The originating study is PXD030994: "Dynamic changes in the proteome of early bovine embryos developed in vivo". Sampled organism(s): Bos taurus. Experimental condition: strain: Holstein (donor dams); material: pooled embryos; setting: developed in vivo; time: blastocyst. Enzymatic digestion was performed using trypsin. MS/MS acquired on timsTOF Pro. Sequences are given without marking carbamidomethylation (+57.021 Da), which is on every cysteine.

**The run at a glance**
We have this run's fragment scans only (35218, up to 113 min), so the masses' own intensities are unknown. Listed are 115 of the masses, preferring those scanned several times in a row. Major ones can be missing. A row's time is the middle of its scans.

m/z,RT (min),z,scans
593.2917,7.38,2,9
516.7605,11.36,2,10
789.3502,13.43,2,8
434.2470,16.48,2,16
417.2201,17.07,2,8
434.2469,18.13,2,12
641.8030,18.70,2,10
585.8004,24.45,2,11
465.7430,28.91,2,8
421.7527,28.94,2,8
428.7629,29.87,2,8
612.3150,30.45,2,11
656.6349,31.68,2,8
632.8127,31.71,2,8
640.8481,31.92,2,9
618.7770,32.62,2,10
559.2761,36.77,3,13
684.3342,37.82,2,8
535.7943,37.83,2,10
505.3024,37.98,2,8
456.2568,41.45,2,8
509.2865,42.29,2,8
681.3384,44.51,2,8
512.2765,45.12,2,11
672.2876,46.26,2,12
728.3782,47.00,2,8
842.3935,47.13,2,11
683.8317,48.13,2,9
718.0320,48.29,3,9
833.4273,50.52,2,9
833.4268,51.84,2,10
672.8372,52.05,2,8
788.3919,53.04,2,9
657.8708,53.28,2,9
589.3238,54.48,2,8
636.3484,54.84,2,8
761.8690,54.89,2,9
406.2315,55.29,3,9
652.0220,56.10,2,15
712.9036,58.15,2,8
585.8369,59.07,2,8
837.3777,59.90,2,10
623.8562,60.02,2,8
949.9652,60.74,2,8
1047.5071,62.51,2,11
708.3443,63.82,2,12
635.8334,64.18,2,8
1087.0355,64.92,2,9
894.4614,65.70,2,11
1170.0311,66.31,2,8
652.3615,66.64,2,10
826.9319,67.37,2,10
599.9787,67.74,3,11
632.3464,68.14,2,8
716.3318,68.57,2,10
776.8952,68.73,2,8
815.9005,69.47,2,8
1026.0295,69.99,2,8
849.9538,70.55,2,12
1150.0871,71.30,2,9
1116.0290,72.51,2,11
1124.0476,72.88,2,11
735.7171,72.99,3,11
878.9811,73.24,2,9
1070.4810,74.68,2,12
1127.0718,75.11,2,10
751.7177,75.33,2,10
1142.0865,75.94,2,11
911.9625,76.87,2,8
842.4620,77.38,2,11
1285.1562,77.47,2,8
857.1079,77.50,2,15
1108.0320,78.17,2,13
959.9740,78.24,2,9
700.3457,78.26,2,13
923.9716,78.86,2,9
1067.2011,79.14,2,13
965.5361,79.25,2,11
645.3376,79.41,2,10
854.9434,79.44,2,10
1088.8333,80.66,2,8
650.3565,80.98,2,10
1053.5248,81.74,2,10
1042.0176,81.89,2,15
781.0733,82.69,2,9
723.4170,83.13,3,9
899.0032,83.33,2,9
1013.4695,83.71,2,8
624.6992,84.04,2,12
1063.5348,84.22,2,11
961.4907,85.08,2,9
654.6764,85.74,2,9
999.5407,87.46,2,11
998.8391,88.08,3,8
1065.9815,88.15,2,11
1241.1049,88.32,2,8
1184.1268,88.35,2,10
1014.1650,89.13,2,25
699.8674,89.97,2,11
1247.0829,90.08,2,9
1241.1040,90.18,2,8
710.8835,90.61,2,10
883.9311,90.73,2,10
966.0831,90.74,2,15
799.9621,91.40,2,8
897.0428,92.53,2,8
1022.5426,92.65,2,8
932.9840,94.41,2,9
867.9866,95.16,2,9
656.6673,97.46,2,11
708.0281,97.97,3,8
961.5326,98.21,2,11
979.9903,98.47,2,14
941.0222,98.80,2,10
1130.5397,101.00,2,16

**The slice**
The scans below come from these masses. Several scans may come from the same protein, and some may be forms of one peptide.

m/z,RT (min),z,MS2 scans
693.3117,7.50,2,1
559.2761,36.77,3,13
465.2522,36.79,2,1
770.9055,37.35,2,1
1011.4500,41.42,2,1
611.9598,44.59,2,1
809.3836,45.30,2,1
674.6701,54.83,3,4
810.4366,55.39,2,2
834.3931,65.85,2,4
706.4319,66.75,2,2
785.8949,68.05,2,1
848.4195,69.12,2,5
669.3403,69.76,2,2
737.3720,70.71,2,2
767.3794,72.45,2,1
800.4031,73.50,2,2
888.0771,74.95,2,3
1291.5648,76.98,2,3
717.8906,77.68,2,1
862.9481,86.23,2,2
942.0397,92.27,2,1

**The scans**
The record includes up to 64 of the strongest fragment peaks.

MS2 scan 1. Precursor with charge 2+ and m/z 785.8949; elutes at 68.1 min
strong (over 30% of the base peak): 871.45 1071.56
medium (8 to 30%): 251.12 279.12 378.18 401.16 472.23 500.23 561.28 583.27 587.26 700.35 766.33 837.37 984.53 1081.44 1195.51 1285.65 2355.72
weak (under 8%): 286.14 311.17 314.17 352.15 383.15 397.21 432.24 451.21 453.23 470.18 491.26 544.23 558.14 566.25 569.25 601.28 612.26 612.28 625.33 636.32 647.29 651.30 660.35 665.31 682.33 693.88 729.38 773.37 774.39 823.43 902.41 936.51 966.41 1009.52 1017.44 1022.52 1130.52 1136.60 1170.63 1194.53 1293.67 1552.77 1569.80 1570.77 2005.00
Proposed peptides:
#1 GEVDVSLPNVEGDLK	99%
Ion assignments: 286.14 b3 | 314.17 internal VDV | 383.15 b4-H2O | 401.16 b4 | 432.24 y4 | 472.23 a5 | 500.23 b5 | 561.28 y5 | 569.25 b6-H2O | 587.26 b6 | 612.26 internal PNVEGD | 660.35 y6 | 682.33 b7-H2O | 700.35 b7 | 774.39 y7 | 871.45 y8 | 984.53 y9 | 1071.56 y10 | 1170.63 y11 | 1285.65 y12 | 1570.77 p
Likely co-fragmented peptide: MFVLDEADEM[Oxidation]LSR (2+), giving 378.18 b3 | 491.26 b4 | 651.30 y5 | 766.33 y6 | 837.37 y7 | 966.41 y8 | 1081.44 y9

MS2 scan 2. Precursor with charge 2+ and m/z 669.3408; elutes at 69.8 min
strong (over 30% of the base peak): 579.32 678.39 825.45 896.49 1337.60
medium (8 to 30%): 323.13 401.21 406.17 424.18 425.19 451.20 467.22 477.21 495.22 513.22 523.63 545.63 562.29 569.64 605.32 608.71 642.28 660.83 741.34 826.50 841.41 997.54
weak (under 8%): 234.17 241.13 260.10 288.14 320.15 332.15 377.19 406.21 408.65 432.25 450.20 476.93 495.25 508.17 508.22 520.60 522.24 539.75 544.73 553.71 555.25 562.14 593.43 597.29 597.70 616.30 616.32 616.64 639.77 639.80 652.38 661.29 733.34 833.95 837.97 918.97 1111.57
Proposed peptides:
#1 EPNTAFVFSIGR	99%
Ion assignments: 320.15 internal TAF | 323.13 b3-H2O | 424.18 b4-H2O | 432.25 y4 | 495.22 b5-H2O | 513.22 b5 | 562.29 y5-NH3 | 579.32 y5 | 642.28 b6-H2O | 660.83 p-NH3^2 | 678.39 y6 | 741.34 b7-H2O | 825.45 y7 | 896.49 y8 | 997.54 y9 | 1111.57 y10

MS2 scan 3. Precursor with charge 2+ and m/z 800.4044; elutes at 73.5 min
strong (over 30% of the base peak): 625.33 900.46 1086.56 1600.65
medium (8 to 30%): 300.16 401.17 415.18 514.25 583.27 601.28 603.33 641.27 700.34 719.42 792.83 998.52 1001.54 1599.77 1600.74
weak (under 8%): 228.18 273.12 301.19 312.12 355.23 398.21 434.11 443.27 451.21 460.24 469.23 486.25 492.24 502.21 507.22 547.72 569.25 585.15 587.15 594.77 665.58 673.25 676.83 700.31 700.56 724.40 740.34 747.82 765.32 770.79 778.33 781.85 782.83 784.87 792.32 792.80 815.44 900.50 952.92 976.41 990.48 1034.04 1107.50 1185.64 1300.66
Proposed peptides:
#1 GEIDVSVPELEGDLK	90%
Ion assignments: 300.16 b3 | 415.18 b4 | 486.25 a5 | 514.25 b5 | 583.27 b6-H2O | 601.28 b6 | 700.34 b7 | 900.46 y8 | 1086.56 y10 | 1185.64 y11 | 1300.66 y12

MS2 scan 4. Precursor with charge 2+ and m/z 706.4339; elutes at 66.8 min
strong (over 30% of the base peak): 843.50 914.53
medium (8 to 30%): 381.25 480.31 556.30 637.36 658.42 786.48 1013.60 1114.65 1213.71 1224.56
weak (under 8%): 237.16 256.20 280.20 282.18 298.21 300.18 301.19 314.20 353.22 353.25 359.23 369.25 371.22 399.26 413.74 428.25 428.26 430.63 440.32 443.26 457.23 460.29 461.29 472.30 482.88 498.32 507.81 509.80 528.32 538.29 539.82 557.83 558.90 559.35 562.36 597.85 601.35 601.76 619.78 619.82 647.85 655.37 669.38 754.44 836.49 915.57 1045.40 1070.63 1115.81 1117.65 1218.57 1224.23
Proposed peptides:
#1 VVVTVAGQVVTLAR	99%
Ion assignments: 280.20 b3-H2O | 298.21 b3 | 314.20 internal VTL | 359.23 y3 | 381.25 b4-H2O | 399.26 b4 | 413.74 y8-NH3^2 | 428.25 internal QVVT | 443.26 y4-NH3 | 460.29 y4 | 480.31 b5-H2O | 498.32 b5 | 557.83 y11^2 | 559.35 y5 | 658.42 y6 | 754.44 b8 | 786.48 y7 | 836.49 b9-NH3 | 843.50 y8 | 914.53 y9 | 1013.60 y10 | 1114.65 y11 | 1213.71 y12

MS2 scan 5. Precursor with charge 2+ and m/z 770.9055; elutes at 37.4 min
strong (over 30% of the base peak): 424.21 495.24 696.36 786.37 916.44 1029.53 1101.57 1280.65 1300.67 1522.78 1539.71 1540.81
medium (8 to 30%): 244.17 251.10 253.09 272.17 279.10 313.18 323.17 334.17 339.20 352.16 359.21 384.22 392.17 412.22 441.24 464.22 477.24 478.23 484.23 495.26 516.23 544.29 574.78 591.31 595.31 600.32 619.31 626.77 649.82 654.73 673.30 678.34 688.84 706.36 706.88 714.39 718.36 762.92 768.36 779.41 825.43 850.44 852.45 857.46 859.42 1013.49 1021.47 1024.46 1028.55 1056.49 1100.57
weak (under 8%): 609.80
Proposed peptides:
#1 QLAQALGYTVHDPK	99%
Ion assignments: 244.17 y2 | 313.18 b3 | 334.17 internal LGY | 352.16 internal VHD | 424.21 b4-NH3 | 441.24 b4 | 478.23 y4-H2O | 495.26 b5-NH3 | 595.31 y5 | 678.34 y6-H2O | 688.84 b13-H2O^2 | 696.36 y6 | 706.88 y13^2 | 859.42 y7 | 916.44 y8 | 1028.55 b10-NH3 | 1029.53 y9 | 1100.57 y10

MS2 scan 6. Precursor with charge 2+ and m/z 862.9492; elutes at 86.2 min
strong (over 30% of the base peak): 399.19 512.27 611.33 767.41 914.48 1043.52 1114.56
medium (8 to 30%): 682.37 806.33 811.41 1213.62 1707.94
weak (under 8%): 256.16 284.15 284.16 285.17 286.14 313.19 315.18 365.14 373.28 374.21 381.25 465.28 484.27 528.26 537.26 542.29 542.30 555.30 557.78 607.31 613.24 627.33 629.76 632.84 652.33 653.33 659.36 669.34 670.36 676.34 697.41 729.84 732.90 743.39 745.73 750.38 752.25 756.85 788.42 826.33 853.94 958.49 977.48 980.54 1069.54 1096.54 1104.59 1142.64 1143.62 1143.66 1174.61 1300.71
Proposed peptides:
#1 [Acetyl]-AAVDLVAEFPQPAGAAR	99%
Ion assignments: 256.16 a3 | 284.16 b3 | 286.14 internal AVD | 374.21 y4 | 399.19 b4 | 484.27 a5 | 512.27 b5 | 542.30 y6 | 557.78 y11^2 | 607.31 y12^2 | 611.33 b6 | 653.33 y7-NH3 | 670.36 y7 | 682.37 b7 | 750.38 y8-NH3 | 767.41 y8 | 811.41 b8 | 853.94 p-H2O^2 | 914.48 y9 | 958.49 b9 | 1043.52 y10 | 1096.54 y11-H2O | 1114.56 y11 | 1213.62 y12

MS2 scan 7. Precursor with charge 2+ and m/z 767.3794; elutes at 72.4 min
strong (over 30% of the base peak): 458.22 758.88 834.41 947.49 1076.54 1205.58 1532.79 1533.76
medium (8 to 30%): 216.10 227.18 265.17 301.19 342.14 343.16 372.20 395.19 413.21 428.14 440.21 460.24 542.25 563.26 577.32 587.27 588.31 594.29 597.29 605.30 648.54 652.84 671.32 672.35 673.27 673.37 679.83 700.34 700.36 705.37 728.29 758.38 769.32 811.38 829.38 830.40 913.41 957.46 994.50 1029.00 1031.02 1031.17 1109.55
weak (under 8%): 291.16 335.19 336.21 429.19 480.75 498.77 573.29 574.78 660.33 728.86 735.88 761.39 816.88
Proposed peptides:
#1 SAGLEEIEQELTSK	99%
Ion assignments: 216.10 b3 | 335.19 y3 | 440.21 b5-H2O | 458.22 b5 | 577.32 y5 | 587.27 b6 | 594.29 y10-H2O^2 | 672.35 a7 | 679.83 y12-NH3^2 | 700.36 b7 | 705.37 y6 | 758.38 p-H2O^2 | 758.88 p-NH3^2 | 811.38 b8-H2O | 829.38 b8 | 834.41 y7 | 947.49 y8 | 957.46 b9 | 1076.54 y9 | 1205.58 y10 | 1533.76 p

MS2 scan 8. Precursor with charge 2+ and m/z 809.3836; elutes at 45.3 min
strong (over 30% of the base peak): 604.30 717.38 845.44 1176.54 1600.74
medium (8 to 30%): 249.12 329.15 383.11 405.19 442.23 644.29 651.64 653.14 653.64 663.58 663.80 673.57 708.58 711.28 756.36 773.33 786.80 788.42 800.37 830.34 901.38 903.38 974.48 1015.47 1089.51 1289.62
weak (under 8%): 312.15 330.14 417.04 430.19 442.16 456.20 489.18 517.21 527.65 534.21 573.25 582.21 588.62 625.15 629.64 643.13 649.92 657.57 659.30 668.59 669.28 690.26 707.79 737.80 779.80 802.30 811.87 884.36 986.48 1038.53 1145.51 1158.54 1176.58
Proposed peptides:
#1 VDNLSDEGAISINDR	99%
Ion assignments: 329.15 b3 | 442.23 b4 | 604.30 y5 | 644.29 b6 | 717.38 y6 | 773.33 b7 | 788.42 y7 | 800.37 p-H2O^2 | 830.34 b8 | 845.44 y8 | 884.36 b9-NH3 | 901.38 b9 | 974.48 y9 | 1089.51 y10 | 1158.54 y11-H2O | 1176.54 y11 | 1289.62 y12

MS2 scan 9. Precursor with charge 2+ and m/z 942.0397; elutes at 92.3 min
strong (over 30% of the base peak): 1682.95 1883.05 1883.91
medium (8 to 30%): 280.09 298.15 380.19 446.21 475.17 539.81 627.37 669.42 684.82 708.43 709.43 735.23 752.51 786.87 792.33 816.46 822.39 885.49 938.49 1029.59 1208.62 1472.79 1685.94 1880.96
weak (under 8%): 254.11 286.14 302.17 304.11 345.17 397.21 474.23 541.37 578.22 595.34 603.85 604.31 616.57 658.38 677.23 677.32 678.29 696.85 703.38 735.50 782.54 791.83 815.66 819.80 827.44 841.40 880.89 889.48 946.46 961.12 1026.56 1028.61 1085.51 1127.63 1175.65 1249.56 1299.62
Proposed peptides:
#1 LSPLPSLM[Oxidation]VLM[Oxidation]PLAQIK	99%
Ion assignments: 595.34 b6 | 669.42 y6 | 708.43 b7 | 816.46 y7 | 885.49 y16^2 | 1028.61 y9 | 1175.65 y10 | 1472.79 y13 | 1682.95 y15 | 1883.05 p

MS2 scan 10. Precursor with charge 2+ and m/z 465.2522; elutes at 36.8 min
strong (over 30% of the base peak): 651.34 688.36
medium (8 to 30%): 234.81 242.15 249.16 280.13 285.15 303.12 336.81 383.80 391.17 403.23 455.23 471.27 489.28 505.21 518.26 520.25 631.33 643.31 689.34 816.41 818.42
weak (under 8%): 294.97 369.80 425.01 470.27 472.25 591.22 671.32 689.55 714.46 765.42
Proposed peptides:
#1 LQGLDLDR	99%
Ion assignments: 242.15 b2 | 403.23 y3 | 518.26 y4 | 631.33 y5 | 671.32 y6-NH3 | 688.36 y6 | 816.41 y7

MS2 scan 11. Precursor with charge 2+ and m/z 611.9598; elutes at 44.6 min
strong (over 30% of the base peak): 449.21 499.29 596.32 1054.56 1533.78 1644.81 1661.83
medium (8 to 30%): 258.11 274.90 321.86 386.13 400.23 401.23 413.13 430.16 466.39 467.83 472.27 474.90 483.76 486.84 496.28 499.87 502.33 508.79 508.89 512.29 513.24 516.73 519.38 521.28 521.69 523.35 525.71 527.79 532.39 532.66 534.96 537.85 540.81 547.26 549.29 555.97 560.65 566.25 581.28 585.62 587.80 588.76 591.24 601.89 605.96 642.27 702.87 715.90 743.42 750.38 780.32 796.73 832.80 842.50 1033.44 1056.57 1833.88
Proposed peptides: not identified

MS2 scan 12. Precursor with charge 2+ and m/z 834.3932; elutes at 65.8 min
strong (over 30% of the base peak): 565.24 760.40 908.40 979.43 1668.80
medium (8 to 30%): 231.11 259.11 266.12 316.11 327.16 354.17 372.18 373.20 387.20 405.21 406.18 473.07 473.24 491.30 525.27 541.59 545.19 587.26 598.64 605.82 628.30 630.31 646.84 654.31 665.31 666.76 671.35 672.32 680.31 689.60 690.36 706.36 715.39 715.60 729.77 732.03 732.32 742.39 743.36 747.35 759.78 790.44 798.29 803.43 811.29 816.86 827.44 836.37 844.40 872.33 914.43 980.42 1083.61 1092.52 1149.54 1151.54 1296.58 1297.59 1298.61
Proposed peptides:
#1 GNSIFGLAPM[Oxidation]VSDTDK	90%
Ion assignments: 231.11 a3 | 259.11 b3 | 354.17 b4-H2O | 372.18 b4 | 405.21 internal SIFG | 565.24 y5 | 671.35 b7-H2O | 672.32 b7-NH3 | 742.39 b8-H2O | 747.35 y7-CH4SO | 760.40 b8 | 844.40 y8-CH4SO | 908.40 y8 | 979.43 y9 | 1092.52 y10 | 1149.54 y11

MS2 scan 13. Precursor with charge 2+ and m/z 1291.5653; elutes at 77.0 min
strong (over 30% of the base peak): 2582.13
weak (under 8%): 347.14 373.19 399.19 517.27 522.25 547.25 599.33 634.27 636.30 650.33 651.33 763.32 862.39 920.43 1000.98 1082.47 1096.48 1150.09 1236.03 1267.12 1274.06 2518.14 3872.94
Proposed peptides:
#1 IMQSSSEVGYDAM[Oxidation]LGDFVNM[Oxidation]VEK	90%
Ion assignments: 373.19 b3 | 547.25 b5 | 634.27 b6 | 636.30 y5 | 763.32 b7 | 862.39 b8 | 1082.47 b10 | 2582.13 p

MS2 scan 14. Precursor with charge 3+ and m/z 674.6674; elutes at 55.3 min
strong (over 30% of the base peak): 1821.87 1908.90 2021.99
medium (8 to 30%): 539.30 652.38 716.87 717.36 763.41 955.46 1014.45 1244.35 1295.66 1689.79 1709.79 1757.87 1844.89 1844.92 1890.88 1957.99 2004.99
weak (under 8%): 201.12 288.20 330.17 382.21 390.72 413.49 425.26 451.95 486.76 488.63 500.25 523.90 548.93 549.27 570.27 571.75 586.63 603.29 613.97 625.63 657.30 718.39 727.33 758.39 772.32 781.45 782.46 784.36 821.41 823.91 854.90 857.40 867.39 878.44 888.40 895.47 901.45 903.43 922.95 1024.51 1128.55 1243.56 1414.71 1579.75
Proposed peptides:
#1 ISIEM[Oxidation]HGTLEDQLNHLR	99%
Ion assignments: 201.12 b2 | 288.20 y2 | 382.21 y6-NH3^2 | 390.72 y6^2 | 425.26 y3 | 539.30 y4 | 652.38 y5 | 716.87 y12^2 | 717.36 y12^2 isotope | 727.33 b6 | 763.41 y6-NH3 | 784.36 b7 | 821.41 b8-CH4SO | 854.90 y14^2 | 867.39 b8-H2O | 878.44 y7-NH3 | 895.47 y7 | 1024.51 y8 | 1295.66 y11 | 1414.71 y12-H2O | 1579.75 y13 | 1757.87 y15-CH4SO | 1821.87 y15 | 1890.88 y16-H2O | 1908.90 y16 | 2021.99 p

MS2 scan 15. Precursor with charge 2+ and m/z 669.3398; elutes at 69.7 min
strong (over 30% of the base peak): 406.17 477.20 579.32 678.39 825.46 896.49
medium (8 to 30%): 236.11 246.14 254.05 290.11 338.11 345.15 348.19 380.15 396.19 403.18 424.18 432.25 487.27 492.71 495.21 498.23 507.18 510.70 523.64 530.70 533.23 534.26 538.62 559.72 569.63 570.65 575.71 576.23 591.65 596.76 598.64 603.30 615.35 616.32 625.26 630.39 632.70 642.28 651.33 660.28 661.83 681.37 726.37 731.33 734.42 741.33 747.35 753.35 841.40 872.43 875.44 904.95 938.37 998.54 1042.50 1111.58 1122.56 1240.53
The same precursor as scan 2 and at about the same time. Shared peaks include scan 2's y4, y5, y6, y7, y8 and y10.
Proposed peptides:
#1 EPNTAFVFSIGR	99%
Ion assignments: 348.19 internal FSI | 424.18 b4-H2O | 432.25 y4 | 495.21 b5-H2O | 579.32 y5 | 642.28 b6-H2O | 678.39 y6 | 825.46 y7 | 896.49 y8 | 1111.58 y10

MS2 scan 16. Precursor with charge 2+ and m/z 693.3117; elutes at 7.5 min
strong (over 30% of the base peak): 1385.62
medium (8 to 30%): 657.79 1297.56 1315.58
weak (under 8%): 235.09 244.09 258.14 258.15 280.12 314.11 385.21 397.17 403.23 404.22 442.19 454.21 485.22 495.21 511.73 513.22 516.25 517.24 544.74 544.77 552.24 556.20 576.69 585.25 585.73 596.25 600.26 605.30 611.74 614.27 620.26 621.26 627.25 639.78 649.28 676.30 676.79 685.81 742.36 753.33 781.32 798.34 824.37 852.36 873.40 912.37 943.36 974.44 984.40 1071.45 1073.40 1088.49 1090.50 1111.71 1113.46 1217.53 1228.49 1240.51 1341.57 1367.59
Proposed peptides:
#1 APENTMHAMQQK	99%
Ion assignments: 258.15 y2-NH3 | 280.12 b3-H2O | 385.21 y3-H2O | 403.23 y3 | 495.21 b5-H2O | 513.22 b5 | 516.25 y4-H2O | 517.24 y4-NH3 | 544.74 y9^2 | 600.26 y10-H2O^2 | 605.30 y5 | 611.74 b11-NH3^2 | 620.26 b11^2 | 649.28 y11-NH3^2 | 657.79 y11^2 | 742.36 y6 | 753.33 a7 | 781.32 b7 | 824.37 a8 | 852.36 b8 | 873.40 y7 | 974.44 y8 | 1071.45 y9-NH3 | 1088.49 y9 | 1217.53 y10 | 1297.56 y11-NH3 | 1385.62 p

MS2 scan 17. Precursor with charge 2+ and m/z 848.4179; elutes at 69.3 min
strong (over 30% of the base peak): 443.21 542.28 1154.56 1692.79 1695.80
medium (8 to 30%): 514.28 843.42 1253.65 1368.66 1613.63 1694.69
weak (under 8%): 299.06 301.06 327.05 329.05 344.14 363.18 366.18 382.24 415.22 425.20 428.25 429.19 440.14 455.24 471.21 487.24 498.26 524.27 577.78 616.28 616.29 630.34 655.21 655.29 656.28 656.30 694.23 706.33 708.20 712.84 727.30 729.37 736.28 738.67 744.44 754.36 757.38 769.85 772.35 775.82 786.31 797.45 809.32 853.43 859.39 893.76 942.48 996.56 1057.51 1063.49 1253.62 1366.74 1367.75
Proposed peptides:
#1 VDIDVPDVNIEGPDAK	85%
Ion assignments: 344.14 internal DID | 415.22 a4 | 425.20 b4-H2O | 443.21 b4 | 487.24 y5 | 514.28 a5 | 524.27 b5-H2O | 542.28 b5 | 577.78 y11^2 | 616.29 y6 | 729.37 y7 | 754.36 b7 | 843.42 y8 | 853.43 b8 | 942.48 y9 | 1057.51 y10 | 1154.56 y11 | 1253.65 y12 | 1368.66 y13

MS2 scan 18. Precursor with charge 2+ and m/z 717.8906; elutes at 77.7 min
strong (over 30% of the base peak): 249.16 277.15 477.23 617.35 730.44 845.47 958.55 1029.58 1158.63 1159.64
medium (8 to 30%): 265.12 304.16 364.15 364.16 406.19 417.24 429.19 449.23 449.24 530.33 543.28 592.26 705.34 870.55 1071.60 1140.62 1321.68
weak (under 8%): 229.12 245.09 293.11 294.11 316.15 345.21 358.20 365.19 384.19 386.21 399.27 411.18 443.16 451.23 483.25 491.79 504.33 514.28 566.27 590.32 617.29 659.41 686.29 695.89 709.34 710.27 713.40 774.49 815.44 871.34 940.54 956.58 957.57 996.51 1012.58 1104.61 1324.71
Proposed peptides:
#1 IYEALDISLIER	99%
Ion assignments: 229.12 internal LD | 249.16 a2 | 277.15 b2 | 293.11 internal YE | 304.16 y2 | 316.15 internal DIS | 364.15 internal YEA | 406.19 b3 | 417.24 y3 | 429.19 internal EALD | 449.24 a4 | 477.23 b4 | 530.33 y4 | 590.32 b5 | 617.35 y5 | 705.34 b6 | 713.40 y6-NH3 | 730.44 y6 | 845.47 y7 | 940.54 y8-H2O | 958.55 y8 | 1029.58 y9 | 1140.62 y10-H2O | 1158.63 y10 | 1321.68 y11

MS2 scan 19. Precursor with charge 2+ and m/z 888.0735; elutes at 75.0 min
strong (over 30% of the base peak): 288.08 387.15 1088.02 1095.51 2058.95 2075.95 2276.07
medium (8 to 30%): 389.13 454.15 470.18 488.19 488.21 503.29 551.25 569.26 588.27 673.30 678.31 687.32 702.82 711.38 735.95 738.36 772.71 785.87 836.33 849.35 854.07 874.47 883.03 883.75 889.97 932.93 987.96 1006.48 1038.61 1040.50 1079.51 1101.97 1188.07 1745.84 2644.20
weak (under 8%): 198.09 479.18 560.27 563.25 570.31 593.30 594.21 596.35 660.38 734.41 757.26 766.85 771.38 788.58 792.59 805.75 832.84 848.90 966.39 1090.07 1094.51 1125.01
Proposed peptides: unknown

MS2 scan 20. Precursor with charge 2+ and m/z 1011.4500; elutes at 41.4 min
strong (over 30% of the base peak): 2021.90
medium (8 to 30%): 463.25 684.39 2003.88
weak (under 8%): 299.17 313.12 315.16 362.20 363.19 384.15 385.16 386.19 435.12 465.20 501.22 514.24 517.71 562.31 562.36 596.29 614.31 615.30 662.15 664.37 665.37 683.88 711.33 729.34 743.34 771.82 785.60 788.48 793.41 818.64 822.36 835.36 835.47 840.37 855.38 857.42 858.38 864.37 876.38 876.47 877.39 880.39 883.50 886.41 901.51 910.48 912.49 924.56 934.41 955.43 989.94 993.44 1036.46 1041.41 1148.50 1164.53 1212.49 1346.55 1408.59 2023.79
Proposed peptides:
#1 GGTVADLDEQDEETVTTGGK	90%
Ion assignments: 315.16 b4 | 362.20 y4 | 386.19 b5 | 463.25 y5 | 501.22 b6 | 562.31 y6 | 614.31 b7 | 711.33 b8-H2O | 729.34 b8 | 840.37 b9-H2O | 858.38 b9 | 1036.46 y10 | 1164.53 y11 | 1212.49 b12-H2O | 1408.59 y13 | 2021.90 p

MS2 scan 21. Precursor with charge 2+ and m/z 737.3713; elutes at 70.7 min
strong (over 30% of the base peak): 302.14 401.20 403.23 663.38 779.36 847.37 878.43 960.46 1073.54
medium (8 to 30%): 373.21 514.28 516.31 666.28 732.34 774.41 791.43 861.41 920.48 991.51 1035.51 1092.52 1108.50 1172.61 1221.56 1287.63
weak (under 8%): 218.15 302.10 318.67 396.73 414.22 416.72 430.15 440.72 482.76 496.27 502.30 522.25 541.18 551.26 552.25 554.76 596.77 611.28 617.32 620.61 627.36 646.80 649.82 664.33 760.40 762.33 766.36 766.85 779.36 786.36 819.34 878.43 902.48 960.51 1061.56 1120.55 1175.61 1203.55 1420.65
Proposed peptides:
#1 SVDVILDDDLVDR	98%
Ion assignments: 373.21 a4 | 401.20 b4 | 496.27 b5-H2O | 502.30 y4 | 514.28 b5 | 617.32 y5 | 627.36 b6 | 732.34 y6 | 847.37 y7 | 960.46 y8 | 1073.54 y9 | 1172.61 y10 | 1287.63 y11

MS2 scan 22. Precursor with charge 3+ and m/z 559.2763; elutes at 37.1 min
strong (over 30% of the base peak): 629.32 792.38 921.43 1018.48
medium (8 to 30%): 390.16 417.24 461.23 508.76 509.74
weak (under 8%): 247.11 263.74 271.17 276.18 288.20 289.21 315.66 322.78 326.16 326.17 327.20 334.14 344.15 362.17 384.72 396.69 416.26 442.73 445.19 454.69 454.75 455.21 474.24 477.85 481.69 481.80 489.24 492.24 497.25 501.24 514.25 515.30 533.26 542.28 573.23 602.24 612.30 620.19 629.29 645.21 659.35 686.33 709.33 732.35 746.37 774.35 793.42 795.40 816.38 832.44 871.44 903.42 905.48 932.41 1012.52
Proposed peptides: unidentified

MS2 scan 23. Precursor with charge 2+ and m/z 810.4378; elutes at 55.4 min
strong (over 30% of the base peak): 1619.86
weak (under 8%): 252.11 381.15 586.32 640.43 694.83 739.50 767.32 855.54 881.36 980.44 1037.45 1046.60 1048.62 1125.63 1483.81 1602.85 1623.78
Proposed peptides:
#1 HNELTGDNVGPLILK	90%
Ion assignments: 252.11 b2 | 381.15 b3 | 640.43 y6 | 739.50 y7 | 767.32 b7 | 881.36 b8 | 980.44 b9 | 1037.45 b10 | 1619.86 p

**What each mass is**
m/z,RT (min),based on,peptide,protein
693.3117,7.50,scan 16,APENTMHAMQQK,ACTN1
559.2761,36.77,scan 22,unassigned,-
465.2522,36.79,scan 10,LQGLDLDR,RAD50
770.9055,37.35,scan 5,QLAQALGYTVHDPK,SERPINE3
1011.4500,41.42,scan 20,GGTVADLDEQDEETVTTGGK,SMARCC1
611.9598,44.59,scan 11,unassigned,-
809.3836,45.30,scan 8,VDNLSDEGAISINDR,SEC24A
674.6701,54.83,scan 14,ISIEM[Oxidation]HGTLEDQLNHLR,ACTN1
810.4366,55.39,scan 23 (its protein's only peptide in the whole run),HNELTGDNVGPLILK,CISD2 (rests on one peptide)
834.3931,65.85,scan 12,GNSIFGLAPM[Oxidation]VSDTDK,ALPL
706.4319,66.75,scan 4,VVVTVAGQVVTLAR,FCGBP
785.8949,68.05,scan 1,GEVDVSLPNVEGDLK,AHNAK
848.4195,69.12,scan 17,VDIDVPDVNIEGPDAK,AHNAK
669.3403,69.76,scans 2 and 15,EPNTAFVFSIGR,SERPINE3
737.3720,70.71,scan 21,SVDVILDDDLVDR,MCM3
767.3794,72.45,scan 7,SAGLEEIEQELTSK,BCAS3
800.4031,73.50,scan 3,GEIDVSVPELEGDLK,AHNAK
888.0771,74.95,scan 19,unassigned,-
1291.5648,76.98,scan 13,IMQSSSEVGYDAM[Oxidation]LGDFVNM[Oxidation]VEK,HSPD1
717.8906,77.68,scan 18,IYEALDISLIER,RARS1
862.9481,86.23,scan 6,[Acetyl]-AAVDLVAEFPQPAGAAR,PPCS
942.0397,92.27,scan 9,LSPLPSLM[Oxidation]VLM[Oxidation]PLAQIK,BCAS3

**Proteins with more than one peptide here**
- Scans 1, 3 and 17: 3 peptides of AHNAK nucleoprotein (AHNAK, A0A3Q1NE82). These scans cover residues 2055-2069, 2982-2997 and 3031-3045 of its 5640 residues.
- Scans 2, 5 and 15: 2 peptides of Serpin E3 (SERPINE3, A6QQ92). These scans cover residues 75-88 and 383-394 of its 400 residues.
- Scans 7 and 9: 2 peptides of BCAS3 microtubule associated cell migration factor (BCAS3, A0AAA9TT61). These scans cover residues 461-474 and 517-533 of its 950 residues.
- Scans 14 and 16: 2 peptides of Alpha-actinin-1 (ACTN1, Q3B7N2). These scans cover residues 301-312 and 656-672 of its 892 residues.